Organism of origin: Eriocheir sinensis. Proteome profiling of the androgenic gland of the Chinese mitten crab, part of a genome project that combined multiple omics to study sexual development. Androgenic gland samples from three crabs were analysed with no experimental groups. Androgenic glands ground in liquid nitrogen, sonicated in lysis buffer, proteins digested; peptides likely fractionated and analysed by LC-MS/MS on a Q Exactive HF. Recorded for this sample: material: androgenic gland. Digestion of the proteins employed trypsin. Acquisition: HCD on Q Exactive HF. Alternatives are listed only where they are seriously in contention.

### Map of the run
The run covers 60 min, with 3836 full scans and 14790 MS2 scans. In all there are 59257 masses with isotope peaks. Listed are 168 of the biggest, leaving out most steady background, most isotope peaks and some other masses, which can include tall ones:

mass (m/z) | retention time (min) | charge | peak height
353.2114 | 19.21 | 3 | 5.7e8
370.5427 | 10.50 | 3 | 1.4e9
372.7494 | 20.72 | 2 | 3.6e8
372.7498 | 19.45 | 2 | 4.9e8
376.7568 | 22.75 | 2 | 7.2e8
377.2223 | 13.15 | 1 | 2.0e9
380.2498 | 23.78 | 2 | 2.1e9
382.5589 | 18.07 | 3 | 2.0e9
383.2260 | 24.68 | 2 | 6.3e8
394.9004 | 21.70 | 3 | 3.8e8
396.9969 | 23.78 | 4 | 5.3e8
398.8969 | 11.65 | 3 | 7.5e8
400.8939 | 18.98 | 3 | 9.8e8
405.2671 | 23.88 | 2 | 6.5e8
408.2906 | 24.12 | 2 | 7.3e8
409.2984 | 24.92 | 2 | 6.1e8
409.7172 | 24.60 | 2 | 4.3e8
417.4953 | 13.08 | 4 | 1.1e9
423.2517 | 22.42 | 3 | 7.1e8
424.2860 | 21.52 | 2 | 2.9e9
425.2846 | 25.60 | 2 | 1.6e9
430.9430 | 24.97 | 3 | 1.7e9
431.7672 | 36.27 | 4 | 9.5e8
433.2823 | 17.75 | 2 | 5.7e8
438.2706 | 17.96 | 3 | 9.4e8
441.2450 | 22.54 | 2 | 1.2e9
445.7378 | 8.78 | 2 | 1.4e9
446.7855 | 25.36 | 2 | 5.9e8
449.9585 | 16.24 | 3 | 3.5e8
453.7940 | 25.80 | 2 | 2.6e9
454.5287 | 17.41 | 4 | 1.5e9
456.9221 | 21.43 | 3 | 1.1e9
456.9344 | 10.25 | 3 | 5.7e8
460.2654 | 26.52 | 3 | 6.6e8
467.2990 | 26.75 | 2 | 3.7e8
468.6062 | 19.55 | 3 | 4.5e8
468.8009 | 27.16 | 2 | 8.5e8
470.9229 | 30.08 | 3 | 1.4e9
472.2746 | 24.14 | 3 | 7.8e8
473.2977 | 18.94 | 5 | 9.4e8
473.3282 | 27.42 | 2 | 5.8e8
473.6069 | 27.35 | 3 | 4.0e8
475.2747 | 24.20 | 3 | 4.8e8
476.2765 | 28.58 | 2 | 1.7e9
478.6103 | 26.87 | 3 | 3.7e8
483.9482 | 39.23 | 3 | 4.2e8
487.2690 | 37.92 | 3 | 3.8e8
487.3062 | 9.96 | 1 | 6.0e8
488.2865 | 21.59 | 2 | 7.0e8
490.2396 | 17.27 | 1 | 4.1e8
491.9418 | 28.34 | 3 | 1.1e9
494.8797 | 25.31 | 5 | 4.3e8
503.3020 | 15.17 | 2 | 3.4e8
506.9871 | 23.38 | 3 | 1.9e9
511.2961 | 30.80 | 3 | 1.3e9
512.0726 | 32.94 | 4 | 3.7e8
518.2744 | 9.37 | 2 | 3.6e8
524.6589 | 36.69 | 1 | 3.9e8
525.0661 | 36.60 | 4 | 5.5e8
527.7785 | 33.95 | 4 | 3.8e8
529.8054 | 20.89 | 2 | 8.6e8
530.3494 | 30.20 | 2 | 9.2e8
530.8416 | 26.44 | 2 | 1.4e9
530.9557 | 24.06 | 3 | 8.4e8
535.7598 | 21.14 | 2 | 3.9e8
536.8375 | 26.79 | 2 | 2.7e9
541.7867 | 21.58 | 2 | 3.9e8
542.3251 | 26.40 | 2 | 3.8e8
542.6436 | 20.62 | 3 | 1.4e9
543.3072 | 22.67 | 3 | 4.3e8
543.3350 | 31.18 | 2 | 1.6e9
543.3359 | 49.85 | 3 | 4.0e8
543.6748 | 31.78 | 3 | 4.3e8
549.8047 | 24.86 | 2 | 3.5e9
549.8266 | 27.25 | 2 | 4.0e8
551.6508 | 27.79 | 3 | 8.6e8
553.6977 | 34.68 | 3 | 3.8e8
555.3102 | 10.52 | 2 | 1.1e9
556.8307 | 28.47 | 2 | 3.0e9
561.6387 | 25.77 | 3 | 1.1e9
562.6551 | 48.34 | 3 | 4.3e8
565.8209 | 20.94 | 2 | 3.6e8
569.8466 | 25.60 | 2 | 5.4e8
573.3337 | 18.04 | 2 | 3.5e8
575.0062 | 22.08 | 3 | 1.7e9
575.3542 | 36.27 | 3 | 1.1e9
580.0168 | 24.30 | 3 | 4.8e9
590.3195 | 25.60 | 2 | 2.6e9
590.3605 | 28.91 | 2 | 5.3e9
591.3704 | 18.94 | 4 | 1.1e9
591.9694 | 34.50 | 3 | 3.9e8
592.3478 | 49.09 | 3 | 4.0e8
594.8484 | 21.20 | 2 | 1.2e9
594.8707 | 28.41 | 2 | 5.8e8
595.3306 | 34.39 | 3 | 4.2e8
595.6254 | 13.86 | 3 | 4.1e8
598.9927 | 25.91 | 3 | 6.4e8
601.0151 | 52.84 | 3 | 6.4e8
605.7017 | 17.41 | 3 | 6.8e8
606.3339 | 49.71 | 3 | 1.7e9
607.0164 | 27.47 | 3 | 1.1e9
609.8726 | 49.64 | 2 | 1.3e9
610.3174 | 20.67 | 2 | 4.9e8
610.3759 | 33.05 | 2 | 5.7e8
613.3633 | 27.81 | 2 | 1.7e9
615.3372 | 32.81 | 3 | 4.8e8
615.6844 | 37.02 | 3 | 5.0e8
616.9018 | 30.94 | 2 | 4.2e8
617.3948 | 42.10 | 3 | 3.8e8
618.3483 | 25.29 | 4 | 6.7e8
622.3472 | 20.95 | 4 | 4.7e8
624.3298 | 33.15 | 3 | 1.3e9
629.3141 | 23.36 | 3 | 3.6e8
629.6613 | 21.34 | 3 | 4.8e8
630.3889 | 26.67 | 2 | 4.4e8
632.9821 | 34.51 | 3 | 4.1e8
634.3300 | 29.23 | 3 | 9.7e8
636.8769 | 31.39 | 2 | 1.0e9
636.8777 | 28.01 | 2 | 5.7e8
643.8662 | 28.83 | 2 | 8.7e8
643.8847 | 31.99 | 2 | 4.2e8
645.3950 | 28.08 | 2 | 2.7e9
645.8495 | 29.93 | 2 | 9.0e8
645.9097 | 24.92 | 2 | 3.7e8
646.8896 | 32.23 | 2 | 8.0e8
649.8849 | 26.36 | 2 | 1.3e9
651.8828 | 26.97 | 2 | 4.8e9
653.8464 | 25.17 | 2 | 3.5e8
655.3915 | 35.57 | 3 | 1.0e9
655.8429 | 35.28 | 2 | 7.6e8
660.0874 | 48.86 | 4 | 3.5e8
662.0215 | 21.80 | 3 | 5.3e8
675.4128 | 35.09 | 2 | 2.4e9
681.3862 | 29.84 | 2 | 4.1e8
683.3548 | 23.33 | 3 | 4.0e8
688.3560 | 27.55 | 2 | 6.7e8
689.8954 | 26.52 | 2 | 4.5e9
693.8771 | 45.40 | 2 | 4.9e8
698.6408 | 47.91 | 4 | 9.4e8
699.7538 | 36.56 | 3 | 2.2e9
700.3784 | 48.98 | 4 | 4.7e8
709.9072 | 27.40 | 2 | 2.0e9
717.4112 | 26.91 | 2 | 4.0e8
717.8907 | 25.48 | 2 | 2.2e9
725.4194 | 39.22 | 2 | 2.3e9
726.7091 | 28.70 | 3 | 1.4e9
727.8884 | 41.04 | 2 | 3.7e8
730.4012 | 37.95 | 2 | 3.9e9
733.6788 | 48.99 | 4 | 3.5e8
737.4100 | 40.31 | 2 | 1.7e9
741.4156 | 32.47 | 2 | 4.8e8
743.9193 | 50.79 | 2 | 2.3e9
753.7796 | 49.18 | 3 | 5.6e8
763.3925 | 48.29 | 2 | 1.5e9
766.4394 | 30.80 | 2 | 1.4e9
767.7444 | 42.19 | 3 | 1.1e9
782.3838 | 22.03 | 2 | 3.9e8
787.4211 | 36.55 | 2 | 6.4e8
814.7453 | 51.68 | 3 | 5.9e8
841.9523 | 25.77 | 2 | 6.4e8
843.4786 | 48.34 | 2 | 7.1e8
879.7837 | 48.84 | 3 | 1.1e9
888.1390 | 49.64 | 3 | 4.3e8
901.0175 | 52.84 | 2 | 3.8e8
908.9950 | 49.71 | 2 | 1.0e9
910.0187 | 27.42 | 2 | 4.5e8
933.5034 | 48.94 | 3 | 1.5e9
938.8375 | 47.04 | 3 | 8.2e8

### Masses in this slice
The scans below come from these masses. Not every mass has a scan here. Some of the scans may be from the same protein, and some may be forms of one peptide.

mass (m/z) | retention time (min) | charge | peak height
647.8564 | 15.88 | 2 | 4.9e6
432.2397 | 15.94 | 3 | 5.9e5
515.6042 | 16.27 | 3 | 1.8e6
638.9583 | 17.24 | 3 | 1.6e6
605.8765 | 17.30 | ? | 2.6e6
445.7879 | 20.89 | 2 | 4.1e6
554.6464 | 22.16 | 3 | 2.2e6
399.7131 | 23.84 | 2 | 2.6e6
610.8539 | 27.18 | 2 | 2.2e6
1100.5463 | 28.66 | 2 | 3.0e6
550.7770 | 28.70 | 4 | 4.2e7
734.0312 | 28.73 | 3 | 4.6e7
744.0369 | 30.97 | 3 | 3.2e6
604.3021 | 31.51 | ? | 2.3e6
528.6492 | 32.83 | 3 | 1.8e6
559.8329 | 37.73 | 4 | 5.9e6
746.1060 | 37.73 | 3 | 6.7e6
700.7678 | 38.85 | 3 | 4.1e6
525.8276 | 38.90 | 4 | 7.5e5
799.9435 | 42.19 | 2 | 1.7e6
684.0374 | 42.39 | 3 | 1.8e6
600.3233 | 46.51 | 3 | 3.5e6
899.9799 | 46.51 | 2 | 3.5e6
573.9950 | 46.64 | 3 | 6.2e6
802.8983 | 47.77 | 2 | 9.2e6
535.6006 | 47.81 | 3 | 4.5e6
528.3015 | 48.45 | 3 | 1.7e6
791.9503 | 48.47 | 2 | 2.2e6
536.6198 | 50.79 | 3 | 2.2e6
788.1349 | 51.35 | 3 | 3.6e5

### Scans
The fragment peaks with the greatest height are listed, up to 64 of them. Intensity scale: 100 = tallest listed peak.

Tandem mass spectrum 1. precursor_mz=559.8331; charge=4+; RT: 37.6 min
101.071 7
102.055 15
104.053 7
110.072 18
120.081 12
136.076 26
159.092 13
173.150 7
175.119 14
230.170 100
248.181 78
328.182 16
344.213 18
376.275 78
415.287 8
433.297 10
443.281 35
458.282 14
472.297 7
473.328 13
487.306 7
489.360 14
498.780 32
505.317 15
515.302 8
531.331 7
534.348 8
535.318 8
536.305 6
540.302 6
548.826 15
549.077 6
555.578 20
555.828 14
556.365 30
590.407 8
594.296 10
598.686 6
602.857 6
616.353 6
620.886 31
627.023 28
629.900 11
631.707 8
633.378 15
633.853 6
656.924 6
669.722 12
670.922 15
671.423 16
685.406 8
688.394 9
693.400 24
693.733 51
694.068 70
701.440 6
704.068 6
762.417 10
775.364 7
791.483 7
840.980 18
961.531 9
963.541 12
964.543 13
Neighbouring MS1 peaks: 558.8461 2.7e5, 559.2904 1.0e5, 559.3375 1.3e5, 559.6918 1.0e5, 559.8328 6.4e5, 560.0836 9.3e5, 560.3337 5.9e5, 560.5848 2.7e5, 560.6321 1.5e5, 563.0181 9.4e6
Sequences that fit:
  (tmt)-NVLPTK(tmt)EVIEQEK(tmt), carrying a sodium ion in place of a proton (+21.982 Da) at an undetermined site (good, 90%)
Source protein: Thymosin-repeated protein 1 (C3U0D6, Eriocheir sinensis)
Annotated peaks: Q immonium (101.071); E immonium (102.055); tag ion (230.170); y3++ (328.182); b1 (344.213); y1 (376.275); a2 (415.287); b2 (443.281); y6++ (498.780); p-NH3++++ (555.578); p-NH3++++ M+1 (555.828); b3 (556.365); y11+++ (598.686); b7++ (620.886); y12+++ (631.707); PTK(tmt)E internal (685.406); b10++ (791.483); y10++ (840.980)

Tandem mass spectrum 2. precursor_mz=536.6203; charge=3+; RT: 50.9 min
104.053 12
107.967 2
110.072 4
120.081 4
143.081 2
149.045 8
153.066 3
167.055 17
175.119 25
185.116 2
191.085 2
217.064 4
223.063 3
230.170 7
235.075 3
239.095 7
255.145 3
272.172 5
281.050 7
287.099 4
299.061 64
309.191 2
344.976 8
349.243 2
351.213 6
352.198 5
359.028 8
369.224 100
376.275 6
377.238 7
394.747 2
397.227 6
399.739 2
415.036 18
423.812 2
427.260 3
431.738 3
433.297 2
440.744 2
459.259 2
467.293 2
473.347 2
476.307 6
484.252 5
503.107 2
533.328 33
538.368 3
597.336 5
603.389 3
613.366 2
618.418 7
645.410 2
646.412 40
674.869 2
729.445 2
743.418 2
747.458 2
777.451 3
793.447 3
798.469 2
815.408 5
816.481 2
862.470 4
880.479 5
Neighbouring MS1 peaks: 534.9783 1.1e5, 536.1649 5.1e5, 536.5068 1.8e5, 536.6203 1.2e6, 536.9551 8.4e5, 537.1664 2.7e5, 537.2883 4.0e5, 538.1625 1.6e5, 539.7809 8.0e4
Sequences that fit:
  (tmt)-FVGLM(ox)SMIDPPR (firm, 99%)
Source protein: Sodium/potassium-transporting ATPase subunit alpha (R4VGQ9, Eriocheir sinensis)
Annotated peaks: M immonium (104.053); F immonium (120.081); y1 (175.119); y3++ (185.116); M(ox)S-H2O internal (217.064); tag ion (230.170); M(ox)S internal (235.075); y2-NH3 (255.145); y2 (272.172); a1 (349.243); y3-H2O (351.213); y3-NH3 (352.198); y3 (369.224); b1 (377.238); b2 (476.307); y4 (484.252); b3 (533.328); y5 (597.336); a4 (618.418); b4 (646.412); b5-CH4SO (729.445); b5 (793.447); y7 (815.408); b6-CH4SO (816.481); b6-H2O (862.470); b6 (880.479)

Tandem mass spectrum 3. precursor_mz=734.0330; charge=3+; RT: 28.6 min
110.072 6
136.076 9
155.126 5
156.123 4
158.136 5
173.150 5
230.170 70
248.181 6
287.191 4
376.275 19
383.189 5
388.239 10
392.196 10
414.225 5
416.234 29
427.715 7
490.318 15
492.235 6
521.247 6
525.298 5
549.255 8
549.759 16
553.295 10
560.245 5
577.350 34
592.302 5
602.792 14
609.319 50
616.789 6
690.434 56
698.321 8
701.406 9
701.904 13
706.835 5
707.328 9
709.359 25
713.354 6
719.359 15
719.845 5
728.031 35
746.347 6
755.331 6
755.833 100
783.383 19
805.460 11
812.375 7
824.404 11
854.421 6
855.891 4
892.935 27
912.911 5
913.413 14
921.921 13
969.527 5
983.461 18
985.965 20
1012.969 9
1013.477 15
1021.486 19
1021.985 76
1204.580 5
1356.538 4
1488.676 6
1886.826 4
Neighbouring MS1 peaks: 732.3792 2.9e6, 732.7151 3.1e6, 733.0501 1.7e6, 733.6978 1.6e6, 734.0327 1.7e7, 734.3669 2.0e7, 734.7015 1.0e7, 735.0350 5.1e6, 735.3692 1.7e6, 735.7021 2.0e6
Sequences that fit: unknown

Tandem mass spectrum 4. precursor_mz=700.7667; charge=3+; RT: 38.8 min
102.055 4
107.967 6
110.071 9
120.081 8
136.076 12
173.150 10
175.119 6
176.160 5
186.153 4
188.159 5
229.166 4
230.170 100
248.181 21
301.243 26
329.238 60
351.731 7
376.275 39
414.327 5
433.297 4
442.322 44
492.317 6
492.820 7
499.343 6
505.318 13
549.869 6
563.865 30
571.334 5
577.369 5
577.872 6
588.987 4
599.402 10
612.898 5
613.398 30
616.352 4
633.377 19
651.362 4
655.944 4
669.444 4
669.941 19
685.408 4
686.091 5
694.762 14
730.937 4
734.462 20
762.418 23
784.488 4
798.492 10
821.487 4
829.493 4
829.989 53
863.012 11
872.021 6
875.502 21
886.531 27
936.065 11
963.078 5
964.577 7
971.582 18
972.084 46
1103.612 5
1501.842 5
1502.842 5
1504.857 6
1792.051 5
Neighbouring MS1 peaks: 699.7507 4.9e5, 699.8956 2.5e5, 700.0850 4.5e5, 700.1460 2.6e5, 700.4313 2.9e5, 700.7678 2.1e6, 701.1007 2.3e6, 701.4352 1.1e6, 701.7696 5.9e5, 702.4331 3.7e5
Sequences that fit:
  (tmt)-VLPTK(tmt)EVIEQEK(tmt) (firm, 99%)
Source protein: Thymosin-repeated protein 1 (C3U0D6, Eriocheir sinensis)
Annotated peaks: E immonium (102.055); tag ion (230.170); a1 (301.243); b1 (329.238); y1 (376.275); a2 (414.327); b2 (442.322); b5++ (499.343); y2 (505.318); b6++ (563.865); b7++ (613.398); y3-NH3 (616.352); y3 (633.377); LPTK(tmt) internal (669.444); b8++ (669.941); PTK(tmt)E internal (685.408); p-H2O+++ (694.762); y8++ (730.937); b9++ (734.462); y4 (762.418); b10++ (798.492); y10++ (829.989); b11++ (863.012); y5 (875.502); y11++ (886.531); y7 (1103.612)

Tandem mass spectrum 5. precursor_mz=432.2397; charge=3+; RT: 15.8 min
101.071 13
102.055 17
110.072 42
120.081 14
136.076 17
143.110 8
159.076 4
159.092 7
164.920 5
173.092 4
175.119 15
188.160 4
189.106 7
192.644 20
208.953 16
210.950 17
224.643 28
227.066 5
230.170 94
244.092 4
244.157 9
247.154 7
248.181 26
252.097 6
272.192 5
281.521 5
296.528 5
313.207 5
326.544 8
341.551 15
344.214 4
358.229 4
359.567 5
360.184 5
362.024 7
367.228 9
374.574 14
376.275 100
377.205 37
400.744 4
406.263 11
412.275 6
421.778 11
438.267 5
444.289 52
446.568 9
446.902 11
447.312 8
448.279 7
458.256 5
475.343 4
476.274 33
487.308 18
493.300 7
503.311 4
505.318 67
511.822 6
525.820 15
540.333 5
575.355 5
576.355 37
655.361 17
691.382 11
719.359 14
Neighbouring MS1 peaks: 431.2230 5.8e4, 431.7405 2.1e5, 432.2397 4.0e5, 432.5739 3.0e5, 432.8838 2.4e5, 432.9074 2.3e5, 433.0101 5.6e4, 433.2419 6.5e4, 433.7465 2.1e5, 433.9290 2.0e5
Sequences that fit:
  (tmt)-M(ox)VQDAEK(tmt) (firm, 99%)
Source protein: Heat shock 70 kDa protein cognate 4 (HSP70, B5AMI7, Eriocheir sinensis)
Annotated peaks: Q immonium (101.071); E immonium (102.055); tag ion (230.170); y2-H2O++ (244.157); y1 (376.275); b1 (377.205); b2-CH4SO (412.275); a2 (448.279); b2 (476.274); y2-H2O (487.308); y2 (505.318); b3-CH4SO (540.333); y3 (576.355); b4-CH4SO (655.361); y4 (691.382); b4 (719.359)

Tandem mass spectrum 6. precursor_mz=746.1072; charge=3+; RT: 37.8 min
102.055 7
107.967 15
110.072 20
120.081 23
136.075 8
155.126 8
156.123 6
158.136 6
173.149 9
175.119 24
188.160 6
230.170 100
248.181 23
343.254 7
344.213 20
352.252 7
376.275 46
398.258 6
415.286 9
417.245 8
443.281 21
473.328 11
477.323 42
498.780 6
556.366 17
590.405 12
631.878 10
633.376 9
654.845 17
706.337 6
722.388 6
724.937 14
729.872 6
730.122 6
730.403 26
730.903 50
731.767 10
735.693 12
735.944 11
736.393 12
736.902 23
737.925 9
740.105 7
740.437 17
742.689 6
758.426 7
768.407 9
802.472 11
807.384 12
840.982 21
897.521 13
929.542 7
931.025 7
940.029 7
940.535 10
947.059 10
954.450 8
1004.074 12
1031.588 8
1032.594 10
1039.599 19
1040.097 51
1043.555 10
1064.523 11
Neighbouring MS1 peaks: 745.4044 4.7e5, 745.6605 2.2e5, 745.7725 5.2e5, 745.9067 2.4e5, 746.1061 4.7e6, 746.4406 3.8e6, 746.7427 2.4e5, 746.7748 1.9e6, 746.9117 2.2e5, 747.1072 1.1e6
The same neutral mass as scan 1, in a different charge state and at about the same time. A modification may sit on another residue here, which would move the fragments between the two sites. The peaks in common include scan 1's b1, b2, b3, y1 and y10++.
Sequences that fit:
  (tmt)-NVLPTK(tmt)EVIEQEK(tmt) plus a sodium ion in place of a proton (+21.982 Da), site not determined (good, 90%)
Source protein: Thymosin-repeated protein 1 (C3U0D6, Eriocheir sinensis)
Annotated peaks: E immonium (102.055); tag ion (230.170); b1 (344.213); y1 (376.275); a2 (415.286); b2 (443.281); b3 (556.366); b7++ (631.878); y3 (633.376); p-H2O+++ (740.105); p-NH3+++ (740.437); b10++ (802.472); y10++ (840.982); y11++ (897.521); b12++ (931.025); y12++ (947.059)

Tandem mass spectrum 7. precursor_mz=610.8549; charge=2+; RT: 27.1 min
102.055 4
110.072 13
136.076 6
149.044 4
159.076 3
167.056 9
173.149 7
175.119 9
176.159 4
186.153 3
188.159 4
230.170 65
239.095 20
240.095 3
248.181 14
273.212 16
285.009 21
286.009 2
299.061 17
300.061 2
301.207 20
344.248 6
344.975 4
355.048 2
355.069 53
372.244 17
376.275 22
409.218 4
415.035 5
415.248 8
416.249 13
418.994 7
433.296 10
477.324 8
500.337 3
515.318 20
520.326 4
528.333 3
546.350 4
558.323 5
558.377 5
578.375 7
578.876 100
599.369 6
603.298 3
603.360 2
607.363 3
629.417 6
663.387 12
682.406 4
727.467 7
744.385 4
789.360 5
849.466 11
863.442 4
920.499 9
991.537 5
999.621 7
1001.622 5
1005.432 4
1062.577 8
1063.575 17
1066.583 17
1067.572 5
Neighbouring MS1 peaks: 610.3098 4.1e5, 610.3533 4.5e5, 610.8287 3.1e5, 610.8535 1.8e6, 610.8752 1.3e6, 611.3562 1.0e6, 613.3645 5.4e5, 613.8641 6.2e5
Sequences that fit:
  (tmt)-AAWGETK(tmt) (good, 95%)
Source protein: Peroxiredoxin-5 (Prx5, A0A7G3WD94, Eriocheir sinensis)
Annotated peaks: E immonium (102.055); tag ion (230.170); a1 (273.212); b1 (301.207); a2 (344.248); b2 (372.244); y1 (376.275); y2 (477.324); b3 (558.323); y4 (663.387); b5 (744.385); y5 (849.466); y6 (920.499)

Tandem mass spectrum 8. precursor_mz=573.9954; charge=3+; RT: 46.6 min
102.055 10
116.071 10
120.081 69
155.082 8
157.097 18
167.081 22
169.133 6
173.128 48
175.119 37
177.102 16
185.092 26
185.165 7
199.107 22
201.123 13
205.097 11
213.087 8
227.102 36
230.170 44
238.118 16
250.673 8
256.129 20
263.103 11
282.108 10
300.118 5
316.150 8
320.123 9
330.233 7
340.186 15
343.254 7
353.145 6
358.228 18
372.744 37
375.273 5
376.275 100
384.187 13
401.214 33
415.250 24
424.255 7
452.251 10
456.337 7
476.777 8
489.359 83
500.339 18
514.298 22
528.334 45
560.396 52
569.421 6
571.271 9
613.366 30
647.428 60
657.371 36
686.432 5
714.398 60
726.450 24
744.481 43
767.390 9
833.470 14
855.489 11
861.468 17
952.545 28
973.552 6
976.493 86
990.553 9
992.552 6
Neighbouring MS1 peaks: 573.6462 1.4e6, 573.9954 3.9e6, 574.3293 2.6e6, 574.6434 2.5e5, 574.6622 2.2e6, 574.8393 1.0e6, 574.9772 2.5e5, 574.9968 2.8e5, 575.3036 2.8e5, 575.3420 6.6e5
Sequences that fit:
  (tmt)-QGIEGFDPSALK(tmt) (firm, 99%)
Source protein: Thymosin-repeated protein 1 (C3U0D6, Eriocheir sinensis)
Annotated peaks: E immonium (102.055); F immonium (120.081); PS-CO internal (157.097); PS-H2O internal (167.081); GF-CO internal (177.102); PS internal (185.092); GF internal (205.097); DP internal (213.087); tag ion (230.170); PSA-H2O internal (238.118); PSA internal (256.129); FD internal (263.103); DPS-H2O internal (282.108); DPS internal (300.118); GFD internal (320.123); a1 (330.233); b1 (358.228); y5++ (372.744); y1 (376.275); b2 (415.250); y2 (489.359); a3 (500.339); b3 (528.334); y3 (560.396); y4 (647.428); b4 (657.371); b5 (714.398); y5 (744.481); a6 (833.470); b6 (861.468); b7 (976.493)

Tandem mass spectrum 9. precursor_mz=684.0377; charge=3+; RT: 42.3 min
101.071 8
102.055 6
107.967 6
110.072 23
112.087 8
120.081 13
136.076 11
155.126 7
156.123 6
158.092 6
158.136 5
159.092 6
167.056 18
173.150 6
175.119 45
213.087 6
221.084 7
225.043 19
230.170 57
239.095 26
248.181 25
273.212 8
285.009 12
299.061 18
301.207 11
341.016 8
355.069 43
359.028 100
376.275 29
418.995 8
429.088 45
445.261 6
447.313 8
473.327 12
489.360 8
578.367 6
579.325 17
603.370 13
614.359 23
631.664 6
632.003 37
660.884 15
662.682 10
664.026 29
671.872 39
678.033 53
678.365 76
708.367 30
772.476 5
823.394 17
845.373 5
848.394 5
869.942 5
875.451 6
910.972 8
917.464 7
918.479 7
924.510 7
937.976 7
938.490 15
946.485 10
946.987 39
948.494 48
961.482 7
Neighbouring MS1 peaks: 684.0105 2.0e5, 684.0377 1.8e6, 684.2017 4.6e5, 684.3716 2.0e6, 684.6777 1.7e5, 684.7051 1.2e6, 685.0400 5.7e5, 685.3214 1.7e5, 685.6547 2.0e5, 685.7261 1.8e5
Sequences that fit:
  (tmt)-AYGVLK(tmt)DDEGLSFR with a sodium ion in place of a proton (+21.982 Da) (unlocalised) (tentative, 40%)
  something else (tentative, 60%)
Source protein: thioredoxin-dependent peroxiredoxin (Prx, A0A7G3S0M2, Eriocheir sinensis), if the peptide is right
Annotated peaks: E immonium (102.055); R-NH3 immonium (112.087); F immonium (120.081); Y immonium (136.076); y1-NH3 (158.092); y1 (175.119); tag ion (230.170); a1 (273.212); b1 (301.207); y5 (579.325); b7++ (614.359); b8++ (671.872); p-H2O+++ (678.033); p-NH3+++ (678.365); y6 (708.367); y7 (823.394); y13++ (875.451); b13++ (938.490)

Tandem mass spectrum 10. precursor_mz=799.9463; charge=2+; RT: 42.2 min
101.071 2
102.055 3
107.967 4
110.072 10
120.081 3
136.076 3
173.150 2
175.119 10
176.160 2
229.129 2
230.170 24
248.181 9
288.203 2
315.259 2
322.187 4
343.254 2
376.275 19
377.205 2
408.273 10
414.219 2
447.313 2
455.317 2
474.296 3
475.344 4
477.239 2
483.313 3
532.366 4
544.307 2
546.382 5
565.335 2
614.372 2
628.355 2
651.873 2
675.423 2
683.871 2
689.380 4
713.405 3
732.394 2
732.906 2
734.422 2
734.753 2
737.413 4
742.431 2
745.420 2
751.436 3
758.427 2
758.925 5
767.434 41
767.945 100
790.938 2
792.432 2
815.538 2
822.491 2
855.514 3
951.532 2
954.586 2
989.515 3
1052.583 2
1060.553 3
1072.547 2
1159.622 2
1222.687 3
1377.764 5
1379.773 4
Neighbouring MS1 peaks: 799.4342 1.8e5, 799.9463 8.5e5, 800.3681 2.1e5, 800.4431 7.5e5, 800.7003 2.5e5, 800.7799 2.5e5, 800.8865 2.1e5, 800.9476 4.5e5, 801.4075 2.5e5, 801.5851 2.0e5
Sequences that fit:
  (tmt)-M(ox)GLTEFQ(deam)AVK(tmt) (good, 90%)
Source protein: Arginine kinase (Q9NH48, Eriocheir sinensis)
Annotated peaks: E immonium (102.055); F immonium (120.081); tag ion (230.170); y1 (376.275); b1 (377.205); y2 (475.344); b3-CH4SO (483.313); y3 (546.382); y4 (675.423); b5-CH4SO (713.405); p-CH4SO++ (767.945); p-H2O++ (790.938); y5 (822.491); y6 (951.532); b7-CH4SO (989.515); y7 (1052.583); b8-CH4SO (1060.553); b9-CH4SO (1159.622); y9 (1222.687)

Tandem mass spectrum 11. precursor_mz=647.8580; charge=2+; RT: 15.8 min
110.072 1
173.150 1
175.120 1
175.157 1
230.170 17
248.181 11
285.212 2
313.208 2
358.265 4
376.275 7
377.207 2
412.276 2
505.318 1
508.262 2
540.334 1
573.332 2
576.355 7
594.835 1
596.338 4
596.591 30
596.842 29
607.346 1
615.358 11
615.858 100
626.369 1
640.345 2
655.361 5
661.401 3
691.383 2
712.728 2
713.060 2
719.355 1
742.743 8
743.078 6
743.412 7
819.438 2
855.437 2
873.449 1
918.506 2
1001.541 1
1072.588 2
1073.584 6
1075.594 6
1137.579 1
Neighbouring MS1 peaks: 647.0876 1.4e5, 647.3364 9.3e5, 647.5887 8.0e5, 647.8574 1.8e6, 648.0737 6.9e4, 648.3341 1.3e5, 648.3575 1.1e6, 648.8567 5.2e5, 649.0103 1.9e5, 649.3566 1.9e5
Same neutral mass as scan 5, in a different charge state and at about the same time. Recurring here: scan 5's b1, b4, y1, y2, y3 and y4.
Sequences that fit:
  (tmt)-M(ox)VQDAEK(tmt) (good, 90%)
Source protein: Heat shock 70 kDa protein cognate 4 (HSP70, B5AMI7, Eriocheir sinensis)
Annotated peaks: tag ion (230.170); y1-H2O (358.265); y1 (376.275); b1 (377.207); b2-CH4SO (412.276); y2 (505.318); b3-CH4SO (540.334); y3 (576.355); p-CH4SO++ (615.858); b4-CH4SO (655.361); y4 (691.383); b4 (719.355); y5 (819.438); b6-CH4SO (855.437); y6 (918.506)

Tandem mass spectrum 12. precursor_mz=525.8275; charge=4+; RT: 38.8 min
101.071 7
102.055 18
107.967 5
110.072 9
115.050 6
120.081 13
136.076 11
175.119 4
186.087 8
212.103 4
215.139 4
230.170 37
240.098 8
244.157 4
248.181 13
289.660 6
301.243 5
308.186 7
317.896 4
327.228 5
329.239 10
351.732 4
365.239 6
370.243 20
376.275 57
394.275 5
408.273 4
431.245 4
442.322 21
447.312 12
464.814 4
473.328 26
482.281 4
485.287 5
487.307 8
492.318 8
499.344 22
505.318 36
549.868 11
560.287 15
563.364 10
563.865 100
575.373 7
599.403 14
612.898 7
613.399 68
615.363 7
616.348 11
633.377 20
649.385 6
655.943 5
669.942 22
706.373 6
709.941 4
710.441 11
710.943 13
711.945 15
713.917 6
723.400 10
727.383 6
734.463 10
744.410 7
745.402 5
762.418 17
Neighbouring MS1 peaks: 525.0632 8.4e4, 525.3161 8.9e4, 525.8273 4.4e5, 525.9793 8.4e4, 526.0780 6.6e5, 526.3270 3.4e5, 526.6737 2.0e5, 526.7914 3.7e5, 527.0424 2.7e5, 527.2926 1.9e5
The same neutral mass as scan 4, at another charge and at about the same time. Recurring here: that scan's b6++, b7++, b8++, b9++, y1, y2, y3 and y4.
Sequences that fit:
  (tmt)-VLPTK(tmt)EVIEQEK(tmt) (firm, 99%)
Source protein: Thymosin-repeated protein 1 (C3U0D6, Eriocheir sinensis)
Annotated peaks: Q immonium (101.071); E immonium (102.055); tag ion (230.170); y2-H2O++ (244.157); a1 (301.243); y3-H2O++ (308.186); b1 (329.239); y1 (376.275); b2 (442.322); y2-H2O (487.307); b5++ (499.344); y2 (505.318); b6++ (563.865); b7++ (613.399); y3-H2O (615.363); y3-NH3 (616.348); y3 (633.377); b8++ (669.942); b9++ (734.463); y4-H2O (744.410); y4 (762.418)

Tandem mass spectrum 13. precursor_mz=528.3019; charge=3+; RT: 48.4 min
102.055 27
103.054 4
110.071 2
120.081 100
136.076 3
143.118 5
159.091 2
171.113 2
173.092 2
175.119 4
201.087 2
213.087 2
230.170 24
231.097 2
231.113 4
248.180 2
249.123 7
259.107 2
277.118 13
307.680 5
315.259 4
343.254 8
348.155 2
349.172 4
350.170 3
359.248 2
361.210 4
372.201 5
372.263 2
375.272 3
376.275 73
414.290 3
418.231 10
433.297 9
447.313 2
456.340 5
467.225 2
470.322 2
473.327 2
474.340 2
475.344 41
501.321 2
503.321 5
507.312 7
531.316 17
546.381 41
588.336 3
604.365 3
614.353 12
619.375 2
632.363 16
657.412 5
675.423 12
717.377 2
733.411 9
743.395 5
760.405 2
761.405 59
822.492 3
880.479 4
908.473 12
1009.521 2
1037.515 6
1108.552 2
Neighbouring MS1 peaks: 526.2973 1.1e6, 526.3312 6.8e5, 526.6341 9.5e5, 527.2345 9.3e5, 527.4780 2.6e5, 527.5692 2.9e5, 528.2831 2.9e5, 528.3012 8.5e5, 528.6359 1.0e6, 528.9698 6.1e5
Compared with scan 10, this peptide measures about 15.99 Da lighter. Recurring here: that scan's y1, y2, y3, y4 and y5. Shifted by that mass: scan 10's b1 to 361.210.
Sequences that fit:
  (tmt)-MGLTEFQ(deam)AVK(tmt) (firm, 99%)
Source protein: Arginine kinase (Q9NH48, Eriocheir sinensis)
Annotated peaks: E immonium (102.055); F immonium (120.081); GL-CO internal (143.118); GL internal (171.113); Q(deam)A-CO internal (173.092); Q(deam)A internal (201.087); TE-H2O internal (213.087); tag ion (230.170); TE internal (231.097); EF-CO internal (249.123); EF-H2O internal (259.107); EF internal (277.118); FQ(deam)A internal (348.155); y1-NH3 (359.248); b1 (361.210); y1 (376.275); b2 (418.231); y2 (475.344); a3 (503.321); b3 (531.316); y3 (546.381); a4 (604.365); b4-H2O (614.353); b4 (632.363); y4-H2O (657.412); y4 (675.423); a5 (733.411); b5-H2O (743.395); b5 (761.405); y5 (822.492); a6 (880.479); b6 (908.473); a7 (1009.521); b7 (1037.515); b8 (1108.552)

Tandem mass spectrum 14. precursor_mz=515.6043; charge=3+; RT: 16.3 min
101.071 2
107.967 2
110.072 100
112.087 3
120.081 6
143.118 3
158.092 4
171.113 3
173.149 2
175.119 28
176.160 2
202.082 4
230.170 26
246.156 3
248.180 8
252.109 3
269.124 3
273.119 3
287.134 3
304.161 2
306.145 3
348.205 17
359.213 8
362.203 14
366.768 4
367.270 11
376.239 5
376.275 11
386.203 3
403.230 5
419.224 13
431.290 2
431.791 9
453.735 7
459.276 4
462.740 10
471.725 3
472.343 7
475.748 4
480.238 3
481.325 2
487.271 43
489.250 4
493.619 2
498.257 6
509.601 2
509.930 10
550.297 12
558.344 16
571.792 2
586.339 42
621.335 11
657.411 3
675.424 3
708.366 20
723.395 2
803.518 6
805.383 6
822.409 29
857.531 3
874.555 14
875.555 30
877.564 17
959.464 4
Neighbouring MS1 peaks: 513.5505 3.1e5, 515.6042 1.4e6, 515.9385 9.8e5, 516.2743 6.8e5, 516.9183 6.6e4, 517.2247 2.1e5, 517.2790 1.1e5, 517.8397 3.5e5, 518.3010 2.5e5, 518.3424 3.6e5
Sequences that fit:
  (tmt)-EQVHNSAFVER (firm, 99%)
Source protein: Heat shock protein 83 (HSP90, C4MX30, Eriocheir sinensis)
Annotated peaks: Q immonium (101.071); H immonium (110.072); R-NH3 immonium (112.087); F immonium (120.081); y1-NH3 (158.092); y1 (175.119); NS internal (202.082); tag ion (230.170); HN internal (252.109); NSA internal (273.119); y2-NH3 (287.134); y2 (304.161); SAF internal (306.145); b1 (359.213); b4++ (362.203); y3-NH3 (386.203); y3 (403.230); b5++ (419.224); b6-H2O++ (453.735); a2 (459.276); b6++ (462.740); y8-NH3++ (471.725); y8++ (480.238); b2 (487.271); b7-H2O++ (489.250); b7++ (498.257); p-H2O+++ (509.601); p-NH3+++ (509.930); y4 (550.297); a3 (558.344); b8++ (571.792); b3 (586.339); y5 (621.335); y6 (708.366); b4 (723.395); y7-NH3 (805.383); y7 (822.409); y8 (959.464)

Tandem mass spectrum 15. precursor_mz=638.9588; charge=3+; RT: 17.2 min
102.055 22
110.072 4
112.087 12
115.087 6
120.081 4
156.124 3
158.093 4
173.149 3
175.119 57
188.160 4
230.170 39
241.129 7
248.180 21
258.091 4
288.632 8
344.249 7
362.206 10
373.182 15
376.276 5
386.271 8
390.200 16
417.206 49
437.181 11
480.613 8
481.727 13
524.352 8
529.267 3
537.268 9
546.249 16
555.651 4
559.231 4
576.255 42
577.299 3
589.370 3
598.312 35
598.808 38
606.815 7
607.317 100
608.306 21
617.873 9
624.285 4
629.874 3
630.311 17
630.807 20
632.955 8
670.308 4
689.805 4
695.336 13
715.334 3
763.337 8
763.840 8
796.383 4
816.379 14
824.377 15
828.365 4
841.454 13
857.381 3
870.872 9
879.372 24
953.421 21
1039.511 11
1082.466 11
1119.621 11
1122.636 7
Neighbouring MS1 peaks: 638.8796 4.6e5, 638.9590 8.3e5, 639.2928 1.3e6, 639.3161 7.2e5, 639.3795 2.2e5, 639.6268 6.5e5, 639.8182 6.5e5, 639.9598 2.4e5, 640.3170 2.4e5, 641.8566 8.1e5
Sequences that fit:
  (tmt)-C(cam)FASEEETRPC(cam)SGR (firm, 98%)
Source protein: Integrin beta (A0A3G5MWV8, Eriocheir sinensis)
Annotated peaks: E immonium (102.055); R-NH3 immonium (112.087); F immonium (120.081); y1-NH3 (158.093); y1 (175.119); tag ion (230.170); PC(cam) internal (258.091); y5++ (288.632); a1 (362.206); b1 (390.200); y7++ (417.206); y8++ (481.727); b2 (537.268); y9++ (546.249); y5-NH3 (559.231); y5 (576.255); b3 (608.306); p-H2O+++ (632.955); b9++ (670.308); y12++ (689.805); b4 (695.336); y6-NH3 (715.334); y13++ (763.337); y13++ M+1 (763.840); a5 (796.383); y7-NH3 (816.379); b5 (824.377); b13++ (870.872); b6 (953.421); b7 (1082.466)

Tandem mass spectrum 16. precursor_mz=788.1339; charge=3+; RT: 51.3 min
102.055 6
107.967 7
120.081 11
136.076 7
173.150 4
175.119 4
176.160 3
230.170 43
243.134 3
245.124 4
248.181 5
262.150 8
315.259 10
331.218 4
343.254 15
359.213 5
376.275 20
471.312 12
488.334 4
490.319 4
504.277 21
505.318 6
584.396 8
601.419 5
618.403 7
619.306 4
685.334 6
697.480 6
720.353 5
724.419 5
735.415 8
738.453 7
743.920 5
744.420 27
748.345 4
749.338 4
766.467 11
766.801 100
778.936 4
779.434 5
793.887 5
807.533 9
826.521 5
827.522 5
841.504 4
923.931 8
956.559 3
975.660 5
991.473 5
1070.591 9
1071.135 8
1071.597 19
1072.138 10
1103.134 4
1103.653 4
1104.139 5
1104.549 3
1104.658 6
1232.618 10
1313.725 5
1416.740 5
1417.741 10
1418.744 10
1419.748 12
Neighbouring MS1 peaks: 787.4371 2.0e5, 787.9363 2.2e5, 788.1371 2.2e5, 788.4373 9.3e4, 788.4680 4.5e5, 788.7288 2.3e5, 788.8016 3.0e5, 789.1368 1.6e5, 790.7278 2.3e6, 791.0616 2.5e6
Sequences that fit:
  (tmt)-EM(ox)QDGILELIK(tmt)IEK(tmt) (good, 90%)
Source protein: Arginine kinase (Q9NH48, Eriocheir sinensis)
Annotated peaks: E immonium (102.055); tag ion (230.170); a1 (331.218); b1 (359.213); y1 (376.275); y4++ (488.334); y2 (505.318); y6++ (601.419); y3 (618.403); b4-CH4SO (685.334); b4 (749.338); p-CH4SO+++ (766.801); y10++ (807.533); y4 (975.660)

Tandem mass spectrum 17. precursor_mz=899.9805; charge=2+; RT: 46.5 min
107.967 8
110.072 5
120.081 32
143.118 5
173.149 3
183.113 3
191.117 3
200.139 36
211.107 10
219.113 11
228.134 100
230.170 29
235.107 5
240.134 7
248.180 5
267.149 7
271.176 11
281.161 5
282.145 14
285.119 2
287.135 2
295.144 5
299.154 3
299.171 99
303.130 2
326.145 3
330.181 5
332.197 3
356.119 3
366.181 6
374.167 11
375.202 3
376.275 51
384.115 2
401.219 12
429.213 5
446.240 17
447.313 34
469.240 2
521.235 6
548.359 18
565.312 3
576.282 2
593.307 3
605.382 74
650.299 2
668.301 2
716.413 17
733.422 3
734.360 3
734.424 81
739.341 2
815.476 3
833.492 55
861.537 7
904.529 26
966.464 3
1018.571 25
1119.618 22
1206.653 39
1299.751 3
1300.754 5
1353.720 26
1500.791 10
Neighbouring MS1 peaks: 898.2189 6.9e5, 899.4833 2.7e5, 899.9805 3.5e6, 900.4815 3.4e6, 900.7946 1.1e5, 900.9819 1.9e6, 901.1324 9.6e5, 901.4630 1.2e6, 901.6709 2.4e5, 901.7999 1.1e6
Sequences that fit:
  NLAFFSTNAVEGTAK(tmt) (firm, 99%)
Source protein: Sodium/potassium-transporting ATPase subunit alpha (R4VGQ9, Eriocheir sinensis)
Annotated peaks: F immonium (120.081); AF-CO internal (191.117); a2 (200.139); b2-NH3 (211.107); AF internal (219.113); b2 (228.134); tag ion (230.170); FS internal (235.107); FF-CO internal (267.149); a3 (271.176); b3-H2O (281.161); b3-NH3 (282.145); STN-H2O internal (285.119); TNA internal (287.135); FF internal (295.144); b3 (299.171); STN internal (303.130); LAF internal (332.197); AFF internal (366.181); STNA internal (374.167); y1 (376.275); b4-NH3 (429.213); b4 (446.240); y2 (447.313); y3 (548.359); a5 (565.312); b5-NH3 (576.282); b5 (593.307); y4 (605.382); y5-H2O (716.413); y5 (734.424); y6-H2O (815.476); y6 (833.492); y7 (904.529); b9 (966.464); y8 (1018.571); y9 (1119.618); y10 (1206.653); y11 (1353.720); y12 (1500.791)

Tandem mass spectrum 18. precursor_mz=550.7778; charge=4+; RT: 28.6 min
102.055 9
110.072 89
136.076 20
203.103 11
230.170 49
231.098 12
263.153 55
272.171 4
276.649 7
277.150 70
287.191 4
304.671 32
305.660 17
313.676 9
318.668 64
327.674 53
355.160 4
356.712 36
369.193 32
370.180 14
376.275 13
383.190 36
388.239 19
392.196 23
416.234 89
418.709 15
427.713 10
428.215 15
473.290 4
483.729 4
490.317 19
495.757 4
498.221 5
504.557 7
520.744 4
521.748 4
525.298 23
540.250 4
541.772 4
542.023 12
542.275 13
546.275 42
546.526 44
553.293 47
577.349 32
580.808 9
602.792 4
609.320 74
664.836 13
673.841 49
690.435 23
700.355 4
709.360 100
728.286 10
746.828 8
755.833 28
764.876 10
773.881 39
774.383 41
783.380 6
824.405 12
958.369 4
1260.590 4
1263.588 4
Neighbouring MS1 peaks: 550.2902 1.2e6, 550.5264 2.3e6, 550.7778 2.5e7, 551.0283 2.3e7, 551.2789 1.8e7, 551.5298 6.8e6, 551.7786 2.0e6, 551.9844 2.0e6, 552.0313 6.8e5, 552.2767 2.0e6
Sequences that fit:
  (tmt)-GEHTEAEGGIYDISNK(tmt) + a sodium ion in place of a proton (+21.982 Da) (site open) (good, 90%)
Source protein: Arginine kinase (Q9NH48, Eriocheir sinensis)
Annotated peaks: E immonium (102.055); H immonium (110.072); Y immonium (136.076); TE-CO internal (203.103); tag ion (230.170); TE internal (231.098); b3++ (277.150); b1 (287.191); b4-H2O++ (318.668); b4++ (327.674); y1 (376.275); b5-H2O++ (383.190); a2 (388.239); b5++ (392.196); b2 (416.234); b6-H2O++ (418.709); b6++ (427.713); y2-NH3 (473.290); y2 (490.317); y6++ (495.757); b8++ (520.744); a3 (525.298); b9-H2O++ (540.250); p-H2O++++ (546.275); p-NH3++++ (546.526); b3 (553.293); y3 (577.349); y8++ (580.808); y9++ (609.320); y10-H2O++ (664.836); y10++ (673.841); y4 (690.435); y11-H2O++ (700.355); y11++ (709.360); b12-H2O++ (746.828); b12++ (755.833); y12-H2O++ (764.876); y12++ (773.881); y12++ M+1 (774.383); b5 (783.380); y13++ (824.405)

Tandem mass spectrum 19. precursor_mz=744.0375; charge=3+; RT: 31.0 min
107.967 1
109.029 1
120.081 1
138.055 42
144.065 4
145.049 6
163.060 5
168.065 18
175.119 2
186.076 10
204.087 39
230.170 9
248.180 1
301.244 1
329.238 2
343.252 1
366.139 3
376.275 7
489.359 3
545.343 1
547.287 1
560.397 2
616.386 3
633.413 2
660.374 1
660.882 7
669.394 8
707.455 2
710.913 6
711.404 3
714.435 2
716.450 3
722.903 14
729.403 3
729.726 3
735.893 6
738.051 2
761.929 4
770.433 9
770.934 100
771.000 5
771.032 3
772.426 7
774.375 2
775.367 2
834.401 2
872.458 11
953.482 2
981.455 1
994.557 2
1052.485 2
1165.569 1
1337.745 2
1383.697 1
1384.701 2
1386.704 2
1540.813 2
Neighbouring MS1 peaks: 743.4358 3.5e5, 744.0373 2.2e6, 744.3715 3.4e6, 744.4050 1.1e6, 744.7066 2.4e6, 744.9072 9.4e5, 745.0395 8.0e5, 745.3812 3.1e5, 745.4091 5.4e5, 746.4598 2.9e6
Sequences that fit:
  (tmt)-N(HexNAc2Hex3)GTEFAIK(tmt) (good, 90%)
Source protein: Cathepsin D (catD, A0A2S1TY87, Eriocheir sinensis)
Annotated peaks: F immonium (120.081); ox HexNAc fragment (138.055); ox HexNAc fragment (144.065); ox HexNAc-2H2O (168.065); ox HexNAc-H2O (186.076); ox HexNAc (204.087); tag ion (230.170); ox HexHexNAc (366.139); y1 (376.275); y2 (489.359); y3 (560.397); Y0++ (669.394); Y1++ (770.934)

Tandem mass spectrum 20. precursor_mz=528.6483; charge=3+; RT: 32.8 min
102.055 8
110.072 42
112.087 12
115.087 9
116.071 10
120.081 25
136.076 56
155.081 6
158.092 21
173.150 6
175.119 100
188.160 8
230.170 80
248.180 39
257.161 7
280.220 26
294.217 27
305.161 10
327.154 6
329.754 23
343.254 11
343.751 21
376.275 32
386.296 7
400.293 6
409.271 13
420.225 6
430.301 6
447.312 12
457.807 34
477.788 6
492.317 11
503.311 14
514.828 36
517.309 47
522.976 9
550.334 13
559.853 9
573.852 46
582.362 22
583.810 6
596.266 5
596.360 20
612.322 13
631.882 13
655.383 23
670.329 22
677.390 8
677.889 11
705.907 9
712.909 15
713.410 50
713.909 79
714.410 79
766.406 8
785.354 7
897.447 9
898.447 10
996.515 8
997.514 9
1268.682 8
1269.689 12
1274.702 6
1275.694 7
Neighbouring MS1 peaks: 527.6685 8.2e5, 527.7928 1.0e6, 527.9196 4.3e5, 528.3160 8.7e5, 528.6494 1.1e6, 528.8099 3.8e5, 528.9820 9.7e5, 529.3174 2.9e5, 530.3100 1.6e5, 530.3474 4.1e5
Sequences that fit:
  (tmt)-K(tmt)VMSEIYVR via the M+1 peak (good, 90%)
Source protein: AGPAT2 (A0A5H2QWT1, Eriocheir sinensis)
Annotated peaks: E immonium (102.055); R-NH3 immonium (112.087); Y immonium (136.076); y1-NH3 (158.092); y1 (175.119); tag ion (230.170); y2-NH3 (257.161); b1++ (294.217); b2++ (343.751); b3++ (409.271); y3-NH3 (420.225); b5++ (517.309); y4 (550.334); b6++ (573.852); b7++ (655.383); y6 (766.406); y7 (897.447); y7 M+1 (898.447); y8 (996.515); y8 M+1 (997.514)

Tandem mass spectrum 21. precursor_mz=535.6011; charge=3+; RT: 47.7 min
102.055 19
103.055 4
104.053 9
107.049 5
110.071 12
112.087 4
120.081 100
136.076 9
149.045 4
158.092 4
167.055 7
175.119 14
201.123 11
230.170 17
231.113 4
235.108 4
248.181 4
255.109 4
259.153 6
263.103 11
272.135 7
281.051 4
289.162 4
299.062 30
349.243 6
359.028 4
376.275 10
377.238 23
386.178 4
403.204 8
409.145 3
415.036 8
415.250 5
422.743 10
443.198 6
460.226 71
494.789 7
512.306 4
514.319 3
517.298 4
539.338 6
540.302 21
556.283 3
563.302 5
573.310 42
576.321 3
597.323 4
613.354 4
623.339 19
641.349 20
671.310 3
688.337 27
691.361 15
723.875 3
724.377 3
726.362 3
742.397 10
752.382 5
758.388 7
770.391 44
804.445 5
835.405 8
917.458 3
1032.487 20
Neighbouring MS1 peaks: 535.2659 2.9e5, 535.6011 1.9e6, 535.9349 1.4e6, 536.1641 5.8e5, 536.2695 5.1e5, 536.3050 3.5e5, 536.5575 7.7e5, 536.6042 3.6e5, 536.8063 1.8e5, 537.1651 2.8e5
Sequences that fit:
  (tmt)-FYTEFDLGNNR (firm, 99%)
Source protein: Cathepsin D (catD, A0A2S1TY87, Eriocheir sinensis)
Annotated peaks: E immonium (102.055); R-NH3 immonium (112.087); F immonium (120.081); Y immonium (136.076); y1-NH3 (158.092); y1 (175.119); tag ion (230.170); FD-CO internal (235.108); FD internal (263.103); y2-NH3 (272.135); y2 (289.162); a1 (349.243); b1 (377.238); y3-NH3 (386.178); y3 (403.204); y4-NH3 (443.198); y4 (460.226); a2 (512.306); b2 (540.302); y5-NH3 (556.283); y5 (573.310); a3 (613.354); b3-H2O (623.339); b3 (641.349); y6-NH3 (671.310); y6 (688.337); a4 (742.397); b4-H2O (752.382); b4 (770.391); y7 (835.405); b5 (917.458); b6 (1032.487)

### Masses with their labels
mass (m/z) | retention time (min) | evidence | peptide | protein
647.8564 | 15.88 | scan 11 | (tmt)-M(ox)VQDAEK(tmt) | HSP70
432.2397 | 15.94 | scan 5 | (tmt)-M(ox)VQDAEK(tmt) | HSP70
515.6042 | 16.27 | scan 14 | (tmt)-EQVHNSAFVER | HSP90
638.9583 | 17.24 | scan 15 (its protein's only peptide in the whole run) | (tmt)-C(cam)FASEEETRPC(cam)SGR | Integrin beta (A0A3G5MWV8) (rests on one peptide)
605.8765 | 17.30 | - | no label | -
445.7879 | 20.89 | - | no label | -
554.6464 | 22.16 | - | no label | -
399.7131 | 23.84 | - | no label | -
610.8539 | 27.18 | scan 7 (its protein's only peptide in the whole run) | (tmt)-AAWGETK(tmt) | Prx5 (rests on one peptide)
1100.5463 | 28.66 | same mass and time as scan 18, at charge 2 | (tmt)-GEHTEAEGGIYDISNK(tmt) with a sodium ion in place of a proton (+21.982 Da) (unlocalised) | Arginine kinase (Q9NH48)
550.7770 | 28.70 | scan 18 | (tmt)-GEHTEAEGGIYDISNK(tmt) with a sodium ion in place of a proton (+21.982 Da); the site is not settled | Arginine kinase (Q9NH48)
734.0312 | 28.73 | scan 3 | no label | -
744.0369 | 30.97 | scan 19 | (tmt)-N(HexNAc2Hex3)GTEFAIK(tmt) | catD
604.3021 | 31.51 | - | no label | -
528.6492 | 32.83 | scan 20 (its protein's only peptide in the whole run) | (tmt)-K(tmt)VMSEIYVR via the M+1 peak | AGPAT2 (A0A5H2QWT1) (rests on one peptide)
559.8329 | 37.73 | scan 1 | (tmt)-NVLPTK(tmt)EVIEQEK(tmt), carrying a sodium ion in place of a proton (+21.982 Da) at an undetermined site | Thymosin-repeated protein 1 (C3U0D6)
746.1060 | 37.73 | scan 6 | (tmt)-NVLPTK(tmt)EVIEQEK(tmt) + a sodium ion in place of a proton (+21.982 Da) (site open) | Thymosin-repeated protein 1 (C3U0D6)
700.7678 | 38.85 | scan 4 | (tmt)-VLPTK(tmt)EVIEQEK(tmt) | Thymosin-repeated protein 1 (C3U0D6)
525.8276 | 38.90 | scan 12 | (tmt)-VLPTK(tmt)EVIEQEK(tmt) | Thymosin-repeated protein 1 (C3U0D6)
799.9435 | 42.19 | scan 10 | (tmt)-M(ox)GLTEFQ(deam)AVK(tmt) | Arginine kinase (Q9NH48)
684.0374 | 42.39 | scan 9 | (tmt)-AYGVLK(tmt)DDEGLSFR + a sodium ion in place of a proton (+21.982 Da) (site open) (only a guess) | Prx, if the peptide is right
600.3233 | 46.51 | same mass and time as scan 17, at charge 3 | NLAFFSTNAVEGTAK(tmt) | Sodium/potassium-transporting ATPase subunit alpha (R4VGQ9)
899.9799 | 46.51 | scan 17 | NLAFFSTNAVEGTAK(tmt) | Sodium/potassium-transporting ATPase subunit alpha (R4VGQ9)
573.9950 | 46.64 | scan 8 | (tmt)-QGIEGFDPSALK(tmt) | Thymosin-repeated protein 1 (C3U0D6)
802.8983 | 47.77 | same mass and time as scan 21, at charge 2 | (tmt)-FYTEFDLGNNR | catD
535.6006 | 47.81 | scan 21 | (tmt)-FYTEFDLGNNR | catD
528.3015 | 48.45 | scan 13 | (tmt)-MGLTEFQ(deam)AVK(tmt) | Arginine kinase (Q9NH48)
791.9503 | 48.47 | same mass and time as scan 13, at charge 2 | (tmt)-MGLTEFQ(deam)AVK(tmt) | Arginine kinase (Q9NH48)
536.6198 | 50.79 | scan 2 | (tmt)-FVGLM(ox)SMIDPPR | Sodium/potassium-transporting ATPase subunit alpha (R4VGQ9)
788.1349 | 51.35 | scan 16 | (tmt)-EM(ox)QDGILELIK(tmt)IEK(tmt) | Arginine kinase (Q9NH48)

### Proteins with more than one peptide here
- Scans 1, 4, 6, 8 and 12: 3 peptides of Thymosin-repeated protein 1 (C3U0D6, Eriocheir sinensis). These scans cover residues 95-106 and 114-126 of its 128 residues.
- Scans 2 and 17: 2 peptides of Sodium/potassium-transporting ATPase subunit alpha (R4VGQ9, Eriocheir sinensis). These scans cover residues 255-269 and 599-610 of its 1037 residues.
- Scans 10, 13, 16 and 18: 3 peptides of Arginine kinase (Q9NH48, Eriocheir sinensis). These scans cover residues 313-328 and 331-354 of its 357 residues.
- Scans 19 and 21: 2 peptides of Cathepsin D (catD, A0A2S1TY87, Eriocheir sinensis). These scans cover residues 119-126 and 368-378 of its 385 residues.